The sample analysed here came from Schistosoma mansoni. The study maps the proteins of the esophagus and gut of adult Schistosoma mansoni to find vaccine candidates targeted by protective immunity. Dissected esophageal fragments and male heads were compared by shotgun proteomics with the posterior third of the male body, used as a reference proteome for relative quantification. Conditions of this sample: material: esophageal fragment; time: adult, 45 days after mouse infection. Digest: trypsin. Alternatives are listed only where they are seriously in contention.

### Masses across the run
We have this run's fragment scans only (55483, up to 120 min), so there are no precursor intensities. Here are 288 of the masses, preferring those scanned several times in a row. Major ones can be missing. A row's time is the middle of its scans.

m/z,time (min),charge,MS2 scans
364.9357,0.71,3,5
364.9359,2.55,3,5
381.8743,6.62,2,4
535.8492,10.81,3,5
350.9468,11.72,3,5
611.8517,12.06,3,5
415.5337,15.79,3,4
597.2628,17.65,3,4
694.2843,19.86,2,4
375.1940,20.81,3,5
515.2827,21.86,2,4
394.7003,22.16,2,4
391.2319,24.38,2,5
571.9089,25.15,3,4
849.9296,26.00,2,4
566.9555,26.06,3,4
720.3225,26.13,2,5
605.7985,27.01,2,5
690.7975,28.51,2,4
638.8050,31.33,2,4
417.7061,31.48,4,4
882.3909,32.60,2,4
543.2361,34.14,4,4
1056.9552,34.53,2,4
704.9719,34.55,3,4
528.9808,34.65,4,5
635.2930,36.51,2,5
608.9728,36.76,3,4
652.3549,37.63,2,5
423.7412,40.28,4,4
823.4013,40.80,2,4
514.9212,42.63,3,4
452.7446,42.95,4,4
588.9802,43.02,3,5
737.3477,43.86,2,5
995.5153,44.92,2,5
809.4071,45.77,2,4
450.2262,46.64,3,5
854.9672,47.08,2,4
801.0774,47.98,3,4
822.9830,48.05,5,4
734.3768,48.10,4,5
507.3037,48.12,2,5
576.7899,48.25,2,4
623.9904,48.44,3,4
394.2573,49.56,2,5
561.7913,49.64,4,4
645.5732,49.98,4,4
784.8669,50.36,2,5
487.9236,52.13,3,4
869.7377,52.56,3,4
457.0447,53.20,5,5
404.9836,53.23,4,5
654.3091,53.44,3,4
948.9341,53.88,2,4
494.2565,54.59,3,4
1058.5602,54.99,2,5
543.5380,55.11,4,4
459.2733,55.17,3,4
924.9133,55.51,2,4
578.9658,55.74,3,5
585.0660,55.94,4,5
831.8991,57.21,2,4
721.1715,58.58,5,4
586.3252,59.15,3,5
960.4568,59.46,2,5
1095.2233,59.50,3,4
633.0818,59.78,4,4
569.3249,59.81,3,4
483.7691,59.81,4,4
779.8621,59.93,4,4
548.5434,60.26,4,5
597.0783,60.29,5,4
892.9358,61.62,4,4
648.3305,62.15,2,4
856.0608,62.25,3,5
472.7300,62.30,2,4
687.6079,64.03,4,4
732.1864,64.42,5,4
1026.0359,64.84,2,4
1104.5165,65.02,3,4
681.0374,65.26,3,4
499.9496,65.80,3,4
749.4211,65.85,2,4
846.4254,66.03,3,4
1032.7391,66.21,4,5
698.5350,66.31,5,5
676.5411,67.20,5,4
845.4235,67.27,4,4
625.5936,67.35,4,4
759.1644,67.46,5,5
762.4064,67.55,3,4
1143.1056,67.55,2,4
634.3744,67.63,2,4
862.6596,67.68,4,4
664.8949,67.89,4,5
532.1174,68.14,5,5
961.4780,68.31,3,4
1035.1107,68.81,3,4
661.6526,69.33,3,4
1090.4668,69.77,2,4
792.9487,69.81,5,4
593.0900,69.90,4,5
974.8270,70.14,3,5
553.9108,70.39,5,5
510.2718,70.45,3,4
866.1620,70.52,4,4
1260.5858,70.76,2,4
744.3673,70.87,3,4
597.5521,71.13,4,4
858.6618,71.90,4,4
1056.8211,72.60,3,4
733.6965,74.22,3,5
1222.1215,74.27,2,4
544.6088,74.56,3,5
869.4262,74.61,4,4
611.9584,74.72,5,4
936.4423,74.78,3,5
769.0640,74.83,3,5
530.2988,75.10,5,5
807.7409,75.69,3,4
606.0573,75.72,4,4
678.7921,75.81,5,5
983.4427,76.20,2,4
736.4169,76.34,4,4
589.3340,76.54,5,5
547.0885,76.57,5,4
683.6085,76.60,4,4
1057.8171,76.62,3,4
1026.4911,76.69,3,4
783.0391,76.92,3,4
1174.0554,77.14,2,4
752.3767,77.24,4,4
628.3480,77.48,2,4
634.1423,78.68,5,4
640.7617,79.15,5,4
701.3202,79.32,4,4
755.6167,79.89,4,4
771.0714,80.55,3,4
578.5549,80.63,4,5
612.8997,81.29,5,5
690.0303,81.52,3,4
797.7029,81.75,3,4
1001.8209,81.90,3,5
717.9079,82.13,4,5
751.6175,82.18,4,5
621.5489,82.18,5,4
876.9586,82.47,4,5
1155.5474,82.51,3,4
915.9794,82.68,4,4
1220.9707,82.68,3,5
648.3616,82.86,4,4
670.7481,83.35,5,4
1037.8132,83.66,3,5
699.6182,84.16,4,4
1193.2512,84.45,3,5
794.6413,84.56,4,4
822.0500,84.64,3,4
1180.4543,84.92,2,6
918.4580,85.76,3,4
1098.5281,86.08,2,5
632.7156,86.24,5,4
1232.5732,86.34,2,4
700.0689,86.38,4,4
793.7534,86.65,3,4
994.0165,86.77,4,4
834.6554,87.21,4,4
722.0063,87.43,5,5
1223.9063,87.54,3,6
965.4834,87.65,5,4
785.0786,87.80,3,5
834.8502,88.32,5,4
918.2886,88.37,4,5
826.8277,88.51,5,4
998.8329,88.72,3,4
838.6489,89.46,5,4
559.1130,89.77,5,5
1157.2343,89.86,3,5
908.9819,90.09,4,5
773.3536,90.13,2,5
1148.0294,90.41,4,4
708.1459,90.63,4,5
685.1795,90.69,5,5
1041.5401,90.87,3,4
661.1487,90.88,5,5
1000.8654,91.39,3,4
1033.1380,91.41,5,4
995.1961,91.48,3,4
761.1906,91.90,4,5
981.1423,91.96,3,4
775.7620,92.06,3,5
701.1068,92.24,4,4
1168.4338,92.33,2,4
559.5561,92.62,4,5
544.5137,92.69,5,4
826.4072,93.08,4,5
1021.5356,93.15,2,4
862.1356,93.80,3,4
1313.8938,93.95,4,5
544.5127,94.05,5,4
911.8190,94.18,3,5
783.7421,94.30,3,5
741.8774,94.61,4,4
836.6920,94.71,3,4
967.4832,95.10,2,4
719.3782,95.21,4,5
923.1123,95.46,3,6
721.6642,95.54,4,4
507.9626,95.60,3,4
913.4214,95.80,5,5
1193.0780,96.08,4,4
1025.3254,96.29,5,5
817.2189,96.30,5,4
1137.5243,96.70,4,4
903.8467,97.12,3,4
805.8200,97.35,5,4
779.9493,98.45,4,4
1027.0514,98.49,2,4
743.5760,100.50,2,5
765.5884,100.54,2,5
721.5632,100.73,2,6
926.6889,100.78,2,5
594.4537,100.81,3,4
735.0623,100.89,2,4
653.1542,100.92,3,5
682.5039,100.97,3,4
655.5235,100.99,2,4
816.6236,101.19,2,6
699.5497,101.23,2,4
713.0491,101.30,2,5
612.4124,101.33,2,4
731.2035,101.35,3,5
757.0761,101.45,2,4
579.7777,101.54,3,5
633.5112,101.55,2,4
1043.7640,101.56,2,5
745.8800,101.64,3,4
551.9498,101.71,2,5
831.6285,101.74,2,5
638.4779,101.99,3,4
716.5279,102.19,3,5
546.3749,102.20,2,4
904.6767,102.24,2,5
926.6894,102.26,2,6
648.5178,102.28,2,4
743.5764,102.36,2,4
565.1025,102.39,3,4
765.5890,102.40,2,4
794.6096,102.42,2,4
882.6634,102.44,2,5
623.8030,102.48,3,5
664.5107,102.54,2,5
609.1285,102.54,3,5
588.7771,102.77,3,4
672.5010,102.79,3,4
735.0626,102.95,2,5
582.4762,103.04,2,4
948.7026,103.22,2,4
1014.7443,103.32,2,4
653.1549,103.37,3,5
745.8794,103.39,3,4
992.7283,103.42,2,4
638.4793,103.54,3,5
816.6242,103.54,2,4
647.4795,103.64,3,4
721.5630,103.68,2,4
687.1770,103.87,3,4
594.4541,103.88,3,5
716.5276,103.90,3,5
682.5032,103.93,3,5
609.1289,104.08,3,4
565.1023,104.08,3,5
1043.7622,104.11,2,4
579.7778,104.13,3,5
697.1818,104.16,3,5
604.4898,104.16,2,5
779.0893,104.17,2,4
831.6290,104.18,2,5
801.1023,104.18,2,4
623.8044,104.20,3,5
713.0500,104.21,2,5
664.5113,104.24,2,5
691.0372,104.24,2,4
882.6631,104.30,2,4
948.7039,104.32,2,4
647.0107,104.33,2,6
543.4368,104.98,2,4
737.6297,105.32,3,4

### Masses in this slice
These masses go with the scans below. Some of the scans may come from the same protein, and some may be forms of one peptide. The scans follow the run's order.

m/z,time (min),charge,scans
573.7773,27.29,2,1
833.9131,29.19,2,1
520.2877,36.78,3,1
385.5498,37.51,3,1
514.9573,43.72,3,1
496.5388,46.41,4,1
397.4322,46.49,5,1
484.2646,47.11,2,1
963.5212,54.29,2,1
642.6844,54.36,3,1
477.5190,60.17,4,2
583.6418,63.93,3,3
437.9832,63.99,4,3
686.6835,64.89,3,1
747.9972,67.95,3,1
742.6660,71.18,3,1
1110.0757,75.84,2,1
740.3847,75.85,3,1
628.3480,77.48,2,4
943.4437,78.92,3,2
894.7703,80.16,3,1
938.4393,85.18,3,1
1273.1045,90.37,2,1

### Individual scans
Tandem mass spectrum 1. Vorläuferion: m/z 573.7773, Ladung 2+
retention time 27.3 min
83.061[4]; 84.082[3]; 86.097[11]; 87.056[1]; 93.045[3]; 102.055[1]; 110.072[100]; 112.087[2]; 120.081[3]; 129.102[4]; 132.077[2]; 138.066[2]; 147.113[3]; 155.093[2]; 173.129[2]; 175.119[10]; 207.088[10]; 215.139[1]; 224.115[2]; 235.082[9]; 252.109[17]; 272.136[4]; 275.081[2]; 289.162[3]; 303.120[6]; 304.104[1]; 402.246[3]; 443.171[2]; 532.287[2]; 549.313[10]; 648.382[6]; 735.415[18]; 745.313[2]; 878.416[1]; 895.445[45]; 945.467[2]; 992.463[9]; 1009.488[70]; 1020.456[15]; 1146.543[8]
Fragment ions:
* 175.12 = y1
* 289.16 = y2
* 402.25 = y3
* 549.31 = y4
* 648.38 = y5
* 735.42 = y6
* 895.45 = y7
* 1009.49 = y8
* 252.11 = b2
* 745.31 = b6
* 272.14 = y2-NH3
* 532.29 = y4-NH3
* 878.42 = y7-NH3
* 992.46 = y8-NH3
* 235.08 = b2-NH3
* 224.12 = a2
* 1146.54 = p
* 275.08 = int. NC[Carbamidomethyl]
* 86.10 = Imm-L/I
* 87.06 = Imm-N
* 110.07 = Imm-H
* 112.09 = Imm-R-NH3
* 120.08 = Imm-F
Best hit: HNC[Carbamidomethyl]SVFINR
Posterior probability: 0.99
Source protein: T-complex protein 1 subunit beta (G4VQK1)

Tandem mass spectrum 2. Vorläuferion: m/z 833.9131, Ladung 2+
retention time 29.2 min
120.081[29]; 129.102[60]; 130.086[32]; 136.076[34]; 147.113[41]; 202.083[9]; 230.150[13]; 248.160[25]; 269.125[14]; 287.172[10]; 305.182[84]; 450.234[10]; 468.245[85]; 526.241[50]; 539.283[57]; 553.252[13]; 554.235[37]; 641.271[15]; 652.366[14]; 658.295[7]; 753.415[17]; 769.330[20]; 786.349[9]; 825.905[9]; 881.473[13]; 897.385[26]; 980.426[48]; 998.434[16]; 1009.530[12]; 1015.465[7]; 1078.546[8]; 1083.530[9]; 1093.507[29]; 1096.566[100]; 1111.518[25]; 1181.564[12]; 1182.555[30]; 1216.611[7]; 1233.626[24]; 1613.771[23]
Fragment ions:
* 147.11 = y1
* 248.16 = y2
* 305.18 = y3
* 468.25 = y4
* 539.28 = y5
* 652.37 = y6
* 753.42 = y7
* 881.47 = y8
* 1009.53 = y9
* 1096.57 = y10
* 1233.63 = y11
* 658.30 = b6
* 786.35 = b7
* 1015.47 = b9
* 129.10 = y1-H2O
* 130.09 = y1-NH3
* 230.15 = y2-H2O
* 287.17 = y3-H2O
* 450.23 = y4-H2O
* 1078.55 = y10-H2O
* 269.13 = b3-H2O
* 553.25 = b5-H2O
* 554.24 = b5-NH3
* 641.27 = b6-NH3
* 769.33 = b7-NH3
* 897.39 = b8-NH3
* 998.43 = b9-NH3
* 1111.52 = b10-NH3
* 1181.56 = b11-H2O
* 1182.56 = b11-NH3
* 120.08 = Imm-F
* 136.08 = Imm-Y
Best hit: QGTFHSQQTLAYGTK
Posterior probability: 0.99
Source protein: Succinate--CoA ligase [ADP/GDP-forming] subunit alpha, mitochondrial (G4VI16)

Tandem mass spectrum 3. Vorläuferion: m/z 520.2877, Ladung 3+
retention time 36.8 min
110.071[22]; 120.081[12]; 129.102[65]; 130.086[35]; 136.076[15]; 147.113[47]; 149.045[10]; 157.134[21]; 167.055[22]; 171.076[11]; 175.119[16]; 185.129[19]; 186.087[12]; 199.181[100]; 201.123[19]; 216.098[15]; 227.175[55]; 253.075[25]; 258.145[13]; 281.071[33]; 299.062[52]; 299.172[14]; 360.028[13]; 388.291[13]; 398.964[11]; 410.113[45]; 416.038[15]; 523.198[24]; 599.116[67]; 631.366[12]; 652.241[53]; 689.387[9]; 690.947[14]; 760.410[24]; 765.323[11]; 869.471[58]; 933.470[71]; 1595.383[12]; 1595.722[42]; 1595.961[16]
Fragment ions:
* 147.11 = y1
* 388.29 = y3
* 689.39 = y6
* 933.47 = y8
* 227.18 = b2
* 129.10 = y1-H2O
* 130.09 = y1-NH3
* 869.47 = y8-CH4SO
* 199.18 = a2
* 299.17 = int. IAN
Best hit: ILIANTPM[Oxidation]DADKIK
Posterior probability: 0.90
Source protein: T-complex protein 1 subunit beta (G4VQK1)

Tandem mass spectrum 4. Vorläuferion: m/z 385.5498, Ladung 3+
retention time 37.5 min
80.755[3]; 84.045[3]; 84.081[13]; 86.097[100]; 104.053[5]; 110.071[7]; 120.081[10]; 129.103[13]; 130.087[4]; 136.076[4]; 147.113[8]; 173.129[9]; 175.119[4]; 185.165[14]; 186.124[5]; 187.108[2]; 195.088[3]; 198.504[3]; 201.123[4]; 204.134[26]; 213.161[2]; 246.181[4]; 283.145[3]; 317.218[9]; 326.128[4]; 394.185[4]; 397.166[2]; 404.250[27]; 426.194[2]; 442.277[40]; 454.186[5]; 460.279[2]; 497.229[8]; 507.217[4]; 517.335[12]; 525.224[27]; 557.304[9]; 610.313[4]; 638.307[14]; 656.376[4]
Fragment ions:
* 147.11 = y1
* 204.13 = y2
* 317.22 = y3
* 404.25 = y4
* 517.34 = y5
* 326.13 = b3
* 397.17 = b4
* 454.19 = b5
* 525.22 = b6
* 638.31 = b7
* 129.10 = y1-H2O
* 130.09 = y1-NH3
* 186.12 = y2-H2O
* 187.11 = y2-NH3
* 507.22 = b6-H2O
* 426.19 = a5
* 497.23 = a6
* 610.31 = a7
* 173.13 = int. IS-CO
* 195.09 = int. GH
* 201.12 = int. IS
* 84.08 = Imm-K-NH3
* 86.10 = Imm-L/I
* 104.05 = Imm-M
* 110.07 = Imm-H
Best hit: MGHAGAIISLGK
Posterior probability: 0.99
Source protein: Succinate--CoA ligase [ADP/GDP-forming] subunit alpha, mitochondrial (G4VI16)

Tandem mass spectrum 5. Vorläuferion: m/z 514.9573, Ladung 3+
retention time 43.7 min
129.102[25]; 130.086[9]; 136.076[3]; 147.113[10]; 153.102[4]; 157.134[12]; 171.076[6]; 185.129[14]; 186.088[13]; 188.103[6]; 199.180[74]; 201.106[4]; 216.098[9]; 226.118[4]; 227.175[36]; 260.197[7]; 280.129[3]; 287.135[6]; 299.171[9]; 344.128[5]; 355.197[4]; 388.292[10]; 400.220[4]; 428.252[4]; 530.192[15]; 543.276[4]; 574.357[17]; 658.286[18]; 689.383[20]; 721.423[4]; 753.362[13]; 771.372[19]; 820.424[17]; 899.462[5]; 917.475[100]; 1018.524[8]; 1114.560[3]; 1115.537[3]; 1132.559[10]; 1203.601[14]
Against scan 3, this peptide measures about 15.99 Da lighter. The peaks in common include scan 3's b2, y1, y3 and y6. Moved by the same mass: that scan's y8 to 917.48.
Fragment ions:
* 147.11 = y1
* 260.20 = y2
* 388.29 = y3
* 574.36 = y5
* 689.38 = y6
* 820.42 = y7
* 917.48 = y8
* 1018.52 = y9
* 1132.56 = y10
* 1203.60 = y11
* 227.18 = b2
* 129.10 = y1-H2O
* 130.09 = y1-NH3
* 899.46 = y8-H2O
* 1114.56 = y10-H2O
* 1115.54 = y10-NH3
* 199.18 = a2
* 157.13 = int. IA-CO
* 185.13 = int. IA
* 186.09 = int. AN
* 188.10 = int. NT-CO
* 216.10 = int. NT
* 287.14 = int. ANT
* 299.17 = int. IAN
* 344.13 = int. PMD
* 400.22 = int. IANT
* 428.25 = int. ADKI
* 530.19 = int. PMDAD
* 658.29 = int. PMDADK
Best hit: ILIANTPMDADKIK
Posterior probability: 0.99
Source protein: T-complex protein 1 subunit beta (G4VQK1)

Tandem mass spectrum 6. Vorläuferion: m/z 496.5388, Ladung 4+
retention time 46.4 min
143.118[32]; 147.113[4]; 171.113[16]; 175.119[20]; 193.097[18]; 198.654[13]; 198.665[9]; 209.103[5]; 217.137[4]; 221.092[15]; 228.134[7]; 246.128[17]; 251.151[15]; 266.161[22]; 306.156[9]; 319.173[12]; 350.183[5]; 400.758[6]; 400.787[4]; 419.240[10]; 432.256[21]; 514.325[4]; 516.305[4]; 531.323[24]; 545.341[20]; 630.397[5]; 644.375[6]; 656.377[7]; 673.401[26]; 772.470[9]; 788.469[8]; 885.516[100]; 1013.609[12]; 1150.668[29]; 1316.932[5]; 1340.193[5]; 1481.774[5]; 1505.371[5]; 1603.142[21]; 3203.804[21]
Fragment ions:
* 175.12 = y1
* 531.32 = y5
* 630.40 = y6
* 788.47 = y8
* 885.52 = y9
* 1013.61 = y10
* 1150.67 = y11
* 171.11 = b2
* 143.12 = a2
* 209.10 = int. AH
* 251.15 = int. HI
* 266.16 = int. HK
* 306.16 = int. PAH
* 419.24 = int. PAHI
* 516.31 = int. HIHK
Best hit: IGIMPAHIHKPGTVGIVSR
Posterior probability: 0.90
Source protein: Succinate--CoA ligase [ADP/GDP-forming] subunit alpha, mitochondrial (G4VI16)

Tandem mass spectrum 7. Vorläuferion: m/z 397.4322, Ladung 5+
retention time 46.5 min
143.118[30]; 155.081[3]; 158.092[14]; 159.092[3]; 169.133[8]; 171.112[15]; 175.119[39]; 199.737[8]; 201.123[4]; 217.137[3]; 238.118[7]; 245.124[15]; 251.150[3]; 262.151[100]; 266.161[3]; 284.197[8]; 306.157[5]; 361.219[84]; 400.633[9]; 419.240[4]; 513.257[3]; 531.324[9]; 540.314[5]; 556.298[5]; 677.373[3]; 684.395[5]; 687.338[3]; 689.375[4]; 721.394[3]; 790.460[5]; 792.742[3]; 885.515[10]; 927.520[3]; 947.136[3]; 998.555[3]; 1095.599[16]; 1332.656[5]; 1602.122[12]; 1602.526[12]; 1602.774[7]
The same neutral mass as scan 6, in a different charge state and at about the same time. The peaks in common include that scan's b2, y1, y5 and y9.
Fragment ions:
* 175.12 = y1
* 262.15 = y2
* 361.22 = y3
* 531.32 = y5
* 885.52 = y9
* 171.11 = b2
* 284.20 = b3
* 677.37 = b13++
* 158.09 = y1-NH3
* 245.12 = y2-NH3
* 143.12 = a2
* 155.08 = int. PG
* 201.12 = int. TV
* 251.15 = int. HI
* 266.16 = int. HK
* 306.16 = int. PAH
* 419.24 = int. PAHI
* 556.30 = int. PAHIH
* 684.40 = int. PAHIHK
Best hit: IGIMPAHIHKPGTVGIVSR
Posterior probability: 0.90
Source protein: Succinate--CoA ligase [ADP/GDP-forming] subunit alpha, mitochondrial (G4VI16)

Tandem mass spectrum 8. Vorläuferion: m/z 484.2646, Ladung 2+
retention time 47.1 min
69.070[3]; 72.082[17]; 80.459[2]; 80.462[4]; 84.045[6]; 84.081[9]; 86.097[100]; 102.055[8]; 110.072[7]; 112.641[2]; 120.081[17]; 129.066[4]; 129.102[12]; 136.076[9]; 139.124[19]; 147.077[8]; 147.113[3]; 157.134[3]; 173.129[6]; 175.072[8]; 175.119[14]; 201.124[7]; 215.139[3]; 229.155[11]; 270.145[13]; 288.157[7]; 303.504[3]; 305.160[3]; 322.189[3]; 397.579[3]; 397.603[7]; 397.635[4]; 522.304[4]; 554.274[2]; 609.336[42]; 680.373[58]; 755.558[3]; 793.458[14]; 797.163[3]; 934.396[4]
Fragment ions:
* 175.12 = y1
* 322.19 = y2
* 522.30 = y4
* 609.34 = y5
* 680.37 = y6
* 793.46 = y7
* 175.07 = b2
* 288.16 = b3
* 305.16 = y2-NH3
* 270.15 = b3-H2O
* 147.08 = a2
* 173.13 = int. SL-CO
* 201.12 = int. SL
* 86.10 = Imm-L/I
* 120.08 = Imm-F
Best hit: SSLASSIFR
Posterior probability: 0.99
Source protein: Putative multidrug resistance protein 1 (ATP-binding cassette C1) (A0A3Q0KLM1)

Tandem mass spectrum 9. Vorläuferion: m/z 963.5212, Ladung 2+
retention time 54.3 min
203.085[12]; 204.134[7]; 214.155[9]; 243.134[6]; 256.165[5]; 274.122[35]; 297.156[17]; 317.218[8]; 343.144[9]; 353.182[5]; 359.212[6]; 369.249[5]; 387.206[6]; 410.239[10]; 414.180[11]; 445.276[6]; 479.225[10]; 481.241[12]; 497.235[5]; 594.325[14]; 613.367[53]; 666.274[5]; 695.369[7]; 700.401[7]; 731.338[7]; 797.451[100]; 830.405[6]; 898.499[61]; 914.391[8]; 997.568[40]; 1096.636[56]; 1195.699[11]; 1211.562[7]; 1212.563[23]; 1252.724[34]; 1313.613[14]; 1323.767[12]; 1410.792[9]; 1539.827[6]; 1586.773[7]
Fragment ions:
* 204.13 = y2
* 317.22 = y3
* 445.28 = y4
* 613.37 = y6
* 700.40 = y7
* 797.45 = y8
* 898.50 = y9
* 997.57 = y10
* 1096.64 = y11
* 1195.70 = y12
* 1252.72 = y13
* 1323.77 = y14
* 1410.79 = y15
* 1539.83 = y16
* 203.09 = b2
* 274.12 = b3
* 387.21 = b4
* 731.34 = b8
* 830.41 = b9
* 359.21 = a4
* 243.13 = int. LE
* 256.17 = int. AAL
* 297.16 = int. PAQ
* 353.18 = int. PSPA
* 410.24 = int. PAQI
* 481.24 = int. PSPAQ
* 594.33 = int. PSPAQI
Best hit: MAALESAGVVVTPSPAQIGK
Posterior probability: 0.99
Source protein: Succinate--CoA ligase [ADP/GDP-forming] subunit alpha, mitochondrial (G4VI16)

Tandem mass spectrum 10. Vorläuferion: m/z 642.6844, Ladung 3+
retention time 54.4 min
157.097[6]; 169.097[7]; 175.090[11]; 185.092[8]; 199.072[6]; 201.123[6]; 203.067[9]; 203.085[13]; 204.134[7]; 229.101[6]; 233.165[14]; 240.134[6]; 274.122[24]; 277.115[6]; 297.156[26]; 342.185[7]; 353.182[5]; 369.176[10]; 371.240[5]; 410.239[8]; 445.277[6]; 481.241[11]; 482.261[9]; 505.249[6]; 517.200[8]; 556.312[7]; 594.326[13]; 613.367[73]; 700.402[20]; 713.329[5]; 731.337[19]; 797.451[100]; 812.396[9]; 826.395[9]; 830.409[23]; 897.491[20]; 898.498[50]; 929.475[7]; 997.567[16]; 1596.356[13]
The same neutral mass as scan 9, at another charge and at about the same time. Shared peaks include that scan's b9, y2, y4, y6, y7, y8, y9 and y10.
Fragment ions:
* 204.13 = y2
* 445.28 = y4
* 613.37 = y6
* 700.40 = y7
* 797.45 = y8
* 898.50 = y9
* 997.57 = y10
* 203.09 = b2
* 274.12 = b3
* 731.34 = b8
* 830.41 = b9
* 929.48 = b10
* 713.33 = b8-H2O
* 812.40 = b9-H2O
* 175.09 = a2
* 157.10 = int. GV
* 169.10 = int. PA
* 185.09 = int. PS
* 201.12 = int. VT
* 297.16 = int. PAQ
* 353.18 = int. PSPA
* 410.24 = int. PAQI
* 481.24 = int. PSPAQ
* 594.33 = int. PSPAQI
Best hit: MAALESAGVVVTPSPAQIGK
Posterior probability: 0.99
Source protein: Succinate--CoA ligase [ADP/GDP-forming] subunit alpha, mitochondrial (G4VI16)

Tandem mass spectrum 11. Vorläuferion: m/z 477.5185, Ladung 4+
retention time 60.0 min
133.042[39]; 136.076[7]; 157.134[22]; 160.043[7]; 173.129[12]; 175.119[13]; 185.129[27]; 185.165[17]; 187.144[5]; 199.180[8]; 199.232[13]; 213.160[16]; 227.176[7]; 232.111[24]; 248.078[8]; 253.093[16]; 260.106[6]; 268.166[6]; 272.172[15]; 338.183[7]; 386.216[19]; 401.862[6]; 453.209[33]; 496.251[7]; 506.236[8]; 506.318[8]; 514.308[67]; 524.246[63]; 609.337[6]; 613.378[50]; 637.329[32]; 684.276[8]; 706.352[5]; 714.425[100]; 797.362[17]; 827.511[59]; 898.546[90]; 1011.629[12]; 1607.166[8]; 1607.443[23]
Fragment ions:
* 175.12 = y1
* 272.17 = y2
* 386.22 = y3
* 514.31 = y4
* 613.38 = y5
* 714.43 = y6
* 827.51 = y7
* 898.55 = y8
* 1011.63 = y9
* 506.32 = y9++
* 338.18 = b3
* 453.21 = b4
* 524.25 = b5
* 637.33 = b6
* 797.36 = b7
* 506.24 = b5-H2O
* 496.25 = b9-H2O++
* 173.13 = a2
* 609.34 = a6
* 157.13 = int. AL-CO
* 185.13 = int. AL
* 185.17 = int. VL-CO
* 213.16 = int. VL
* 232.11 = int. C[Carbamidomethyl]V-CO
* 253.09 = int. HD
* 260.11 = int. C[Carbamidomethyl]V
* 133.04 = Imm-C(cam)
Best hit: SLHDALC[Carbamidomethyl]VLALTVKNPR
Posterior probability: 0.99
Source protein: T-complex protein 1 subunit beta (G4VQK1)

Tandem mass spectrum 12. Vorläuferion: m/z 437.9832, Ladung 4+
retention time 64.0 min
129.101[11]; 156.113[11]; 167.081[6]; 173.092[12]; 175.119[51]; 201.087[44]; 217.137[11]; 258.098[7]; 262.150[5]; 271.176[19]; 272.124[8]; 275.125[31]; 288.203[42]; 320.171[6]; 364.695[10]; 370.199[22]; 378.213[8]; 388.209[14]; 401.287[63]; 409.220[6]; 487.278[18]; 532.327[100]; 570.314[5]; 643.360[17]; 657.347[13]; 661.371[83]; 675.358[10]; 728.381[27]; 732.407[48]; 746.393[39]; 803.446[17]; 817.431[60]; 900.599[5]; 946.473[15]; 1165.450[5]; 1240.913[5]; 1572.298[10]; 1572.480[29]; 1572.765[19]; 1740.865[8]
Fragment ions:
* 175.12 = y1
* 288.20 = y2
* 401.29 = y3
* 532.33 = y4
* 661.37 = y5
* 732.41 = y6
* 803.45 = y7
* 275.13 = b2
* 388.21 = b3
* 487.28 = b4
* 675.36 = b6
* 746.39 = b7
* 817.43 = b8
* 409.22 = b8++
* 946.47 = b9
* 271.18 = y2-NH3
* 643.36 = y5-H2O
* 370.20 = b3-H2O
* 570.31 = b5-H2O
* 657.35 = b6-H2O
* 728.38 = b7-H2O
* 364.70 = b7-H2O++
* 173.09 = int. AE-CO
* 201.09 = int. AE
* 272.12 = int. AAE
Best hit: HHLVTSAAEAAEMIIR
Posterior probability: 0.99
Source protein: T-complex protein 1 subunit beta (G4VQK1)

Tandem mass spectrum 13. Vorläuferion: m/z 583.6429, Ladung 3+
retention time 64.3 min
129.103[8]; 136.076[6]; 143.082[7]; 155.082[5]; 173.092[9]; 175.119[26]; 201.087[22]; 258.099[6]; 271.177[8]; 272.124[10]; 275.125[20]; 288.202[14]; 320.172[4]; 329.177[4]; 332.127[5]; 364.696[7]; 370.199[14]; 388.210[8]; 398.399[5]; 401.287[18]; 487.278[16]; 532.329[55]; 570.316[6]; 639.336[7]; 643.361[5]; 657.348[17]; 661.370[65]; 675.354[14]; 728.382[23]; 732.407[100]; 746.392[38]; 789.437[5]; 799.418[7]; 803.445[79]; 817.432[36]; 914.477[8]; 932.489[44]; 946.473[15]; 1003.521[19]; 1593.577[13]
The same neutral mass as scan 12, in a different charge state and at about the same time. The peaks in common include scan 12's b9, y1, y2, y3, y4, y5, y6 and y7.
Fragment ions:
* 175.12 = y1
* 288.20 = y2
* 401.29 = y3
* 532.33 = y4
* 661.37 = y5
* 732.41 = y6
* 803.45 = y7
* 932.49 = y8
* 1003.52 = y9
* 275.13 = b2
* 388.21 = b3
* 487.28 = b4
* 675.35 = b6
* 746.39 = b7
* 817.43 = b8
* 946.47 = b9
* 271.18 = y2-NH3
* 643.36 = y5-H2O
* 914.48 = y8-H2O
* 370.20 = b3-H2O
* 570.32 = b5-H2O
* 657.35 = b6-H2O
* 329.18 = b6-H2O++
* 728.38 = b7-H2O
* 364.70 = b7-H2O++
* 799.42 = b8-H2O
* 789.44 = a8
* 143.08 = int. AA
* 173.09 = int. AE-CO
* 201.09 = int. AE
* 272.12 = int. AAE
* 332.13 = int. AEM
Best hit: HHLVTSAAEAAEMIIR
Posterior probability: 0.99
Source protein: T-complex protein 1 subunit beta (G4VQK1)

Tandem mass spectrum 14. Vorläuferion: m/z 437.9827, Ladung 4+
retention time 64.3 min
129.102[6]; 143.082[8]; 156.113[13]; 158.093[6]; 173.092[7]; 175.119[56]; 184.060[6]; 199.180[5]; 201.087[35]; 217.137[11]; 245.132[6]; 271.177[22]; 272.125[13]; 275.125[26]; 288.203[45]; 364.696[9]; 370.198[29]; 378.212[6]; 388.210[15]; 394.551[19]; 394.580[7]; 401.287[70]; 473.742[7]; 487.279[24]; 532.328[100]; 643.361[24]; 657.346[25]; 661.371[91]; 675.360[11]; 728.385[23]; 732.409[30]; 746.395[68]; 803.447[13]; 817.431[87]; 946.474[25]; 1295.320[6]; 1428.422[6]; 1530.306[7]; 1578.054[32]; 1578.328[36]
Same precursor as scan 12 and at about the same time. Shared peaks include scan 12's b9, y1, y2, y3, y4, y5, y6 and y7.
Fragment ions:
* 175.12 = y1
* 288.20 = y2
* 401.29 = y3
* 532.33 = y4
* 661.37 = y5
* 732.41 = y6
* 803.45 = y7
* 275.13 = b2
* 388.21 = b3
* 487.28 = b4
* 675.36 = b6
* 746.40 = b7
* 817.43 = b8
* 946.47 = b9
* 473.74 = b9++
* 158.09 = y1-NH3
* 271.18 = y2-NH3
* 643.36 = y5-H2O
* 370.20 = b3-H2O
* 657.35 = b6-H2O
* 728.39 = b7-H2O
* 364.70 = b7-H2O++
* 143.08 = int. AA
* 173.09 = int. AE-CO
* 201.09 = int. AE
* 217.14 = int. MI-CO
* 245.13 = int. MI
* 272.13 = int. AAE
Best hit: HHLVTSAAEAAEMIIR
Posterior probability: 0.99
Source protein: T-complex protein 1 subunit beta (G4VQK1)

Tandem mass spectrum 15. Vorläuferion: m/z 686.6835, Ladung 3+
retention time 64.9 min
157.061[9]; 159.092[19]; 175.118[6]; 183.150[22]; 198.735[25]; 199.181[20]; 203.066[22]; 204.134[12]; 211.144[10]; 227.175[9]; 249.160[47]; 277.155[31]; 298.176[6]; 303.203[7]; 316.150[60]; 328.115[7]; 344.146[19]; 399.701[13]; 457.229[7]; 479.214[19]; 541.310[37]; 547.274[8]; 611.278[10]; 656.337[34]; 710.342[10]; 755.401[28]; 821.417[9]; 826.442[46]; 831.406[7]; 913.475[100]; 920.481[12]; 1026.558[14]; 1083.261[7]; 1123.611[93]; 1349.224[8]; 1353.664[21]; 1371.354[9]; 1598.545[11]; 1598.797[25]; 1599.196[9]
Fragment ions:
* 204.13 = y2
* 303.20 = y3
* 541.31 = y5
* 656.34 = y6
* 755.40 = y7
* 826.44 = y8
* 913.48 = y9
* 1026.56 = y10
* 1123.61 = y11
* 1353.66 = y13
* 203.07 = b2
* 316.15 = b3
* 479.21 = b4
* 183.15 = int. PL-CO
* 199.18 = int. LL-CO
* 211.14 = int. PL
* 227.18 = int. LL
* 249.16 = int. IY-CO
* 277.16 = int. IY
* 298.18 = int. PLS
* 328.12 = int. DDP
* 344.15 = int. LDD
* 457.23 = int. LLDD
Best hit: SDIYLLDDPLSAVDTHVGK
Posterior probability: 0.99
Source protein: Putative multidrug resistance protein 1 (ATP-binding cassette C1) (A0A3Q0KLM1)

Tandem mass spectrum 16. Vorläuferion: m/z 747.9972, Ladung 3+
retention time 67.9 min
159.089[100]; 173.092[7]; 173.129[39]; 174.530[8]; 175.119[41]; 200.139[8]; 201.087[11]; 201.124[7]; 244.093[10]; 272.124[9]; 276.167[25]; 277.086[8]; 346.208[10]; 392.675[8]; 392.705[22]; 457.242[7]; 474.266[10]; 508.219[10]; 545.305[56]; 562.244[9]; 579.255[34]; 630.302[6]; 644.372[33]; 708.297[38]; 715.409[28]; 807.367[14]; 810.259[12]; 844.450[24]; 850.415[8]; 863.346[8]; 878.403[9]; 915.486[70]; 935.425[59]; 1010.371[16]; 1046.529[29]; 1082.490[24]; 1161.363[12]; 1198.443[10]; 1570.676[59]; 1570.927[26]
Fragment ions:
* 346.21 = y4
* 474.27 = y5
* 545.31 = y6
* 644.37 = y7
* 715.41 = y8
* 844.45 = y9
* 915.49 = y10
* 1046.53 = y11
* 201.12 = b2
* 863.35 = b9
* 1010.37 = b10
* 200.14 = y2-H2O
* 457.24 = y5-NH3
* 173.13 = a2
* 173.09 = int. AE-CO
* 201.09 = int. AE
* 272.12 = int. AEA
* 277.09 = int. EM[Oxidation]
* 159.09 = Imm-W
Best hit: TVC[Carbamidomethyl]GGGAMEM[Oxidation]WMAEAVAQGAAK
Posterior probability: 0.70
Could also be: TVC[Carbamidomethyl]GGGAM[Oxidation]EMWMAEAVAQGAAK - 0.30
The site of the modification is ambiguous.
Source protein: T-complex protein 1 subunit beta (G4VQK1)

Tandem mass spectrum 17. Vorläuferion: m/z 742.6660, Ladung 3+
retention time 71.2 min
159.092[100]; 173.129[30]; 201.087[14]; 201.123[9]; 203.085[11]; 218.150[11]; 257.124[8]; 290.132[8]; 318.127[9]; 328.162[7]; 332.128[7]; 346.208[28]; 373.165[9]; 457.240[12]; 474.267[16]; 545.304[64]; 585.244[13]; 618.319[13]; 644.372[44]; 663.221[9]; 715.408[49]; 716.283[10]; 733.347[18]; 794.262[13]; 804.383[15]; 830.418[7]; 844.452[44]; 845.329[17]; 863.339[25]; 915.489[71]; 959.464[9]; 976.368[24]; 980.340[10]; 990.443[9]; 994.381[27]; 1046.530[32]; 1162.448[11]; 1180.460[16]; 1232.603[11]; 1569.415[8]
Fragment ions:
* 218.15 = y2
* 346.21 = y4
* 474.27 = y5
* 545.30 = y6
* 644.37 = y7
* 715.41 = y8
* 844.45 = y9
* 915.49 = y10
* 1046.53 = y11
* 1232.60 = y12
* 201.12 = b2
* 863.34 = b9
* 994.38 = b10
* 1180.46 = b11
* 457.24 = y5-NH3
* 585.24 = b7-H2O
* 716.28 = b8-H2O
* 845.33 = b9-H2O
* 976.37 = b10-H2O
* 1162.45 = b11-H2O
* 173.13 = a2
* 201.09 = int. AE
* 203.09 = int. AM
* 257.12 = int. AQG
* 290.13 = int. MW-CO
* 318.13 = int. MW
* 328.16 = int. AQGA
* 332.13 = int. AME
* 159.09 = Imm-W
Best hit: TVC[Carbamidomethyl]GGGAMEMWMAEAVAQGAAK
Posterior probability: 0.99
Source protein: T-complex protein 1 subunit beta (G4VQK1)

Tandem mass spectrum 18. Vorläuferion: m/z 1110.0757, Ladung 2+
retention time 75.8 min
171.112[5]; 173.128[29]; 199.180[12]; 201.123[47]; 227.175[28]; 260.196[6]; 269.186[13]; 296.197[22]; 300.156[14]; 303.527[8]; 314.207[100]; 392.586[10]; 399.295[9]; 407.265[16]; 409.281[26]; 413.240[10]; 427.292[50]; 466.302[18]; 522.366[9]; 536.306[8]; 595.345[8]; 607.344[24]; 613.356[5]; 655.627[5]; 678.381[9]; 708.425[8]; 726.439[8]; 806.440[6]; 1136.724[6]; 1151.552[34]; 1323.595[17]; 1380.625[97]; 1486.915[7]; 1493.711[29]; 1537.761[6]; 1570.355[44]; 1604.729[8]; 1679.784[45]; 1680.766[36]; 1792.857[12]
Fragment ions:
* 260.20 = y2
* 407.27 = y3
* 536.31 = y4
* 607.34 = y5
* 678.38 = y6
* 806.44 = y7
* 1151.55 = y10
* 1323.60 = y12
* 1380.63 = y13
* 1493.71 = y14
* 1679.78 = y16
* 1792.86 = y17
* 201.12 = b2
* 314.21 = b3
* 427.29 = b4
* 726.44 = b7
* 1604.73 = y15-H2O
* 296.20 = b3-H2O
* 409.28 = b4-H2O
* 522.37 = b5-H2O
* 708.43 = b7-H2O
* 173.13 = a2
* 399.30 = a4
* 171.11 = int. LG
* 199.18 = int. II-CO
* 227.18 = int. II
* 300.16 = int. LGE
* 413.24 = int. LLGE
Best hit: SIILLGEIGGDSEEQAAEFLK
Posterior probability: 0.99
Source protein: Succinate--CoA ligase [ADP/GDP-forming] subunit alpha, mitochondrial (G4VI16)

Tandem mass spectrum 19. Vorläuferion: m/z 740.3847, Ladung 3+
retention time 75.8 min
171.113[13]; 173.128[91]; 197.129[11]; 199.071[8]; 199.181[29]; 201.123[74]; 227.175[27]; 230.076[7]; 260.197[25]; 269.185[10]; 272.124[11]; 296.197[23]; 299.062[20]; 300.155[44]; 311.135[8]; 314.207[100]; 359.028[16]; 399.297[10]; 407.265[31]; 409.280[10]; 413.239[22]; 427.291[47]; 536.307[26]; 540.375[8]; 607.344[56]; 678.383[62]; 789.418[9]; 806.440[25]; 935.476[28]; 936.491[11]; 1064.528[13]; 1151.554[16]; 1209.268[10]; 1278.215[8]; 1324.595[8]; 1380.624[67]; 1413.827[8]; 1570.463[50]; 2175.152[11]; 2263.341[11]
Same neutral mass as scan 18, in a different charge state and at about the same time. The peaks in common include scan 18's y2, y3, y4, y5, y6, y7, y10 and y13.
Fragment ions:
* 260.20 = y2
* 407.27 = y3
* 536.31 = y4
* 607.34 = y5
* 678.38 = y6
* 806.44 = y7
* 935.48 = y8
* 1064.53 = y9
* 1151.55 = y10
* 1380.62 = y13
* 201.12 = b2
* 314.21 = b3
* 427.29 = b4
* 540.38 = b5
* 789.42 = y7-NH3
* 296.20 = b3-H2O
* 409.28 = b4-H2O
* 173.13 = a2
* 399.30 = a4
* 171.11 = int. LG
* 199.18 = int. II-CO
* 227.18 = int. II
* 230.08 = int. GGD
* 272.12 = int. AAE
* 300.16 = int. LGE
* 413.24 = int. LLGE
Best hit: SIILLGEIGGDSEEQAAEFLK
Posterior probability: 0.99
Source protein: Succinate--CoA ligase [ADP/GDP-forming] subunit alpha, mitochondrial (G4VI16)

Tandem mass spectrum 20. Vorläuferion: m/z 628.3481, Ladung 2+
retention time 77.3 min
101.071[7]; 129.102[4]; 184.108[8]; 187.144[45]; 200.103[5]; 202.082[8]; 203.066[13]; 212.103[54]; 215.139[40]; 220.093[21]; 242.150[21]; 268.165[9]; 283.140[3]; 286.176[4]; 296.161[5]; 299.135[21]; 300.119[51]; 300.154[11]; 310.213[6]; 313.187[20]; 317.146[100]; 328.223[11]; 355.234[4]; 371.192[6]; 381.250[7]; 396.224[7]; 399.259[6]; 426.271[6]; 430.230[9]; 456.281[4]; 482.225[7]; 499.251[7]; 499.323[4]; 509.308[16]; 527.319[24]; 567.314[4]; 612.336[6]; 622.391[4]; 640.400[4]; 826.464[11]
Fragment ions:
* 220.09 = y2
* 317.15 = y3
* 430.23 = y4
* 215.14 = b2
* 328.22 = b3
* 456.28 = b4
* 527.32 = b5
* 640.40 = b6
* 826.46 = b8
* 202.08 = y2-H2O
* 203.07 = y2-NH3
* 299.14 = y3-H2O
* 300.12 = y3-NH3
* 310.21 = b3-H2O
* 509.31 = b5-H2O
* 622.39 = b6-H2O
* 187.14 = a2
* 499.32 = a5
* 184.11 = int. PN-CO
* 200.10 = int. QA
* 212.10 = int. PN
* 242.15 = int. LQ
* 300.15 = int. IAD
* 313.19 = int. LQA
* 355.23 = int. LLQ
* 371.19 = int. AIAD
* 426.27 = int. LLQA
* 101.07 = Imm-Q
Best hit: TLLQAIADLPNS
Posterior probability: 0.99
Source protein: Succinate--CoA ligase [ADP/GDP-forming] subunit alpha, mitochondrial (G4VI16)

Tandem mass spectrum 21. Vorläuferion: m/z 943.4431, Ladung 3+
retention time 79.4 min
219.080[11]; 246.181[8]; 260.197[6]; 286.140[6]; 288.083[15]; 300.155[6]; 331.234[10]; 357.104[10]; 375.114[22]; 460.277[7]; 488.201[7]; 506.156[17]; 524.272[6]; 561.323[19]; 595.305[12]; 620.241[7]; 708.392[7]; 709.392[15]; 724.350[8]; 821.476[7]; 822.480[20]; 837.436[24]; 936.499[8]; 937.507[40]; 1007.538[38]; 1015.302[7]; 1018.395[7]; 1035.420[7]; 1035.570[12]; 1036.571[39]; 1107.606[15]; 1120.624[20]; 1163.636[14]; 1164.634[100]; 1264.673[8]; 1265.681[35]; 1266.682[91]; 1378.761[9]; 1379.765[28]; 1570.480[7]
Fragment ions:
* 246.18 = y2
* 524.27 = y4
* 595.31 = y5
* 724.35 = y6
* 837.44 = y7
* 1007.54 = y9
* 1120.62 = y10
* 219.08 = b2
* 1035.42 = b10
* 1018.40 = b10-NH3
Best hit: SMGLDM[Oxidation]NNGVIADMNELGIIEAYDVK
Posterior probability: 0.80
Could also be: SM[Oxidation]GLDMNNGVIADMNELGIIEAYDVK - 0.10
The site of the modification is ambiguous.
Source protein: T-complex protein 1 subunit beta (G4VQK1)
Further peaks fit a co-eluting peptide: MSDGDLTGAVDLFTEAIK (2+), giving y2 260.20, y3 331.23, y4 460.28, b5 506.16, y5 561.32, y6 708.39, y7 821.48, y8 936.50, y9 1035.57, y11 1163.64, y12 1264.67

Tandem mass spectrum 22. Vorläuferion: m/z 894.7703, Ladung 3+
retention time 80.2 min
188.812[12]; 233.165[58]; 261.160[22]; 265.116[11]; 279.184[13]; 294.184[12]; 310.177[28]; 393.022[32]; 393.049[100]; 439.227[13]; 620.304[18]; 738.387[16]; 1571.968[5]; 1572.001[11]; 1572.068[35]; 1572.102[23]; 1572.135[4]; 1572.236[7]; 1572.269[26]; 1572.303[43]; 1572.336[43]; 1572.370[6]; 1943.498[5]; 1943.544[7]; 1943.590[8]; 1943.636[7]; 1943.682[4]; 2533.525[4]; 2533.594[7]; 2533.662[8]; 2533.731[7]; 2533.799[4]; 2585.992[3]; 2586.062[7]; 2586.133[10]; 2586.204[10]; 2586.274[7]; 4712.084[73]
Fragment ions:
* 310.18 = y2
* 738.39 = y5
* 261.16 = b2
* 233.17 = a2
Best hit: FITSSDPTQSNPVAEQIEELWYK
Posterior probability: 0.60
Could also be: something unlisted - 0.40
Source protein: Putative multidrug resistance protein 1 (ATP-binding cassette C1) (A0A3Q0KLM1), if the peptide is right

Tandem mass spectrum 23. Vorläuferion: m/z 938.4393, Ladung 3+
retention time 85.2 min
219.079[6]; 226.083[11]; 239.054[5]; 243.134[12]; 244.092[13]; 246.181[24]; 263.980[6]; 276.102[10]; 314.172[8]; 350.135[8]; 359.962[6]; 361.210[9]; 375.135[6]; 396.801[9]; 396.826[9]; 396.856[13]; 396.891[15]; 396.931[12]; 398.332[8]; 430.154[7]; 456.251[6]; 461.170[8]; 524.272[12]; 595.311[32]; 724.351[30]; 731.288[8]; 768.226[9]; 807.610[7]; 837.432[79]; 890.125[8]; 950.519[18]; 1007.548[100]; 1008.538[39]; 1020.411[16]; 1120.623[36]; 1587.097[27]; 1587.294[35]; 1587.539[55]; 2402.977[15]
Fragment ions:
* 246.18 = y2
* 361.21 = y3
* 524.27 = y4
* 595.31 = y5
* 724.35 = y6
* 837.43 = y7
* 950.52 = y8
* 1007.55 = y9
* 1120.62 = y10
* 219.08 = b2
* 276.10 = b3
* 1020.41 = b10
* 731.29 = b7-H2O
* 226.08 = int. NE-H2O
* 243.13 = int. EL
* 244.09 = int. NE
* 314.17 = int. IEA
* 350.14 = int. AYD
* 375.14 = int. MNE
Best hit: SMGLDMNN[Deamidated]GVIADMNELGIIEAYDVK
Posterior probability: 0.80
Could also be: SMGLDMN[Deamidated]NGVIADMNELGIIEAYDVK - 0.10
Source protein: T-complex protein 1 subunit beta (G4VQK1)

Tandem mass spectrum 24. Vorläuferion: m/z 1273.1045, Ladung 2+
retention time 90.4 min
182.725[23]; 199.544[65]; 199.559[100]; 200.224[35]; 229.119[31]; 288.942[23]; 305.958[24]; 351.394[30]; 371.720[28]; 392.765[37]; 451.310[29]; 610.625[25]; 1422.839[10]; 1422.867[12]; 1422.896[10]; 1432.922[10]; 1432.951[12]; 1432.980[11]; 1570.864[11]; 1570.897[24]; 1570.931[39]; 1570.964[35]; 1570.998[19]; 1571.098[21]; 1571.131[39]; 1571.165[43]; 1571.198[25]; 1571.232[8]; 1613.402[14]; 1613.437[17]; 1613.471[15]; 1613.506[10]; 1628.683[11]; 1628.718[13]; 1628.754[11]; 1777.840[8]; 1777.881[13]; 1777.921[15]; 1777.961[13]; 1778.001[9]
Fragment ions: -
Best hit: not identified

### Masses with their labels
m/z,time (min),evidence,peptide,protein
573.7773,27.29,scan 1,HNC[Carbamidomethyl]SVFINR,T-complex protein 1 subunit beta (G4VQK1)
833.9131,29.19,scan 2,QGTFHSQQTLAYGTK,"Succinate--CoA ligase [ADP/GDP-forming] subunit alpha, mitochondrial (G4VI16)"
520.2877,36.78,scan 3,ILIANTPM[Oxidation]DADKIK,T-complex protein 1 subunit beta (G4VQK1)
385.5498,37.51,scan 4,MGHAGAIISLGK,"Succinate--CoA ligase [ADP/GDP-forming] subunit alpha, mitochondrial (G4VI16)"
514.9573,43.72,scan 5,ILIANTPMDADKIK,T-complex protein 1 subunit beta (G4VQK1)
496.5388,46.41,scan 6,IGIMPAHIHKPGTVGIVSR,"Succinate--CoA ligase [ADP/GDP-forming] subunit alpha, mitochondrial (G4VI16)"
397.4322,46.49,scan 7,IGIMPAHIHKPGTVGIVSR,"Succinate--CoA ligase [ADP/GDP-forming] subunit alpha, mitochondrial (G4VI16)"
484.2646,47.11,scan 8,SSLASSIFR,Putative multidrug resistance protein 1 (ATP-binding cassette C1) (A0A3Q0KLM1)
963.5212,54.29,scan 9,MAALESAGVVVTPSPAQIGK,"Succinate--CoA ligase [ADP/GDP-forming] subunit alpha, mitochondrial (G4VI16)"
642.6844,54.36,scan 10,MAALESAGVVVTPSPAQIGK,"Succinate--CoA ligase [ADP/GDP-forming] subunit alpha, mitochondrial (G4VI16)"
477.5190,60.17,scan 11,SLHDALC[Carbamidomethyl]VLALTVKNPR,T-complex protein 1 subunit beta (G4VQK1)
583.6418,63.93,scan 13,HHLVTSAAEAAEMIIR,T-complex protein 1 subunit beta (G4VQK1)
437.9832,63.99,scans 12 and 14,HHLVTSAAEAAEMIIR,T-complex protein 1 subunit beta (G4VQK1)
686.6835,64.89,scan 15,SDIYLLDDPLSAVDTHVGK,Putative multidrug resistance protein 1 (ATP-binding cassette C1) (A0A3Q0KLM1)
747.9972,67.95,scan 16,TVC[Carbamidomethyl]GGGAMEM[Oxidation]WMAEAVAQGAAK (site uncertain),T-complex protein 1 subunit beta (G4VQK1)
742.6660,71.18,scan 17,TVC[Carbamidomethyl]GGGAMEMWMAEAVAQGAAK,T-complex protein 1 subunit beta (G4VQK1)
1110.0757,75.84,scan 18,SIILLGEIGGDSEEQAAEFLK,"Succinate--CoA ligase [ADP/GDP-forming] subunit alpha, mitochondrial (G4VI16)"
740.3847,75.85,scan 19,SIILLGEIGGDSEEQAAEFLK,"Succinate--CoA ligase [ADP/GDP-forming] subunit alpha, mitochondrial (G4VI16)"
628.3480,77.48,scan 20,TLLQAIADLPNS,"Succinate--CoA ligase [ADP/GDP-forming] subunit alpha, mitochondrial (G4VI16)"
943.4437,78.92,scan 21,SMGLDM[Oxidation]NNGVIADMNELGIIEAYDVK (site uncertain),T-complex protein 1 subunit beta (G4VQK1)
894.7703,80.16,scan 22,FITSSDPTQSNPVAEQIEELWYK (uncertain),"Putative multidrug resistance protein 1 (ATP-binding cassette C1) (A0A3Q0KLM1), if the peptide is right"
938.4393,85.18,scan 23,SMGLDMNN[Deamidated]GVIADMNELGIIEAYDVK (uncertain),T-complex protein 1 subunit beta (G4VQK1)
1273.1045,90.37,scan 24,unlabelled,-

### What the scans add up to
- Scans 1, 3, 5, 11, 12, 13, 14, 16, 17, 21 and 23: 6 peptides of T-complex protein 1 subunit beta (G4VQK1). These scans cover residues 189-202, 237-245, 341-379 and 427-468 of its 485 residues.
- Scans 2, 4, 6, 7, 9, 10, 18, 19 and 20: 6 peptides of Succinate--CoA ligase [ADP/GDP-forming] subunit alpha, mitochondrial (G4VI16). These scans cover residues 68-82, 184-202, 252-272, 298-309 and 316-347 of its 347 residues.
- Scans 8 and 15: 2 peptides of Putative multidrug resistance protein 1 (ATP-binding cassette C1) (A0A3Q0KLM1). These scans cover residues 867-885 and 1536-1544 of its 1752 residues. Scan 22 may belong here too.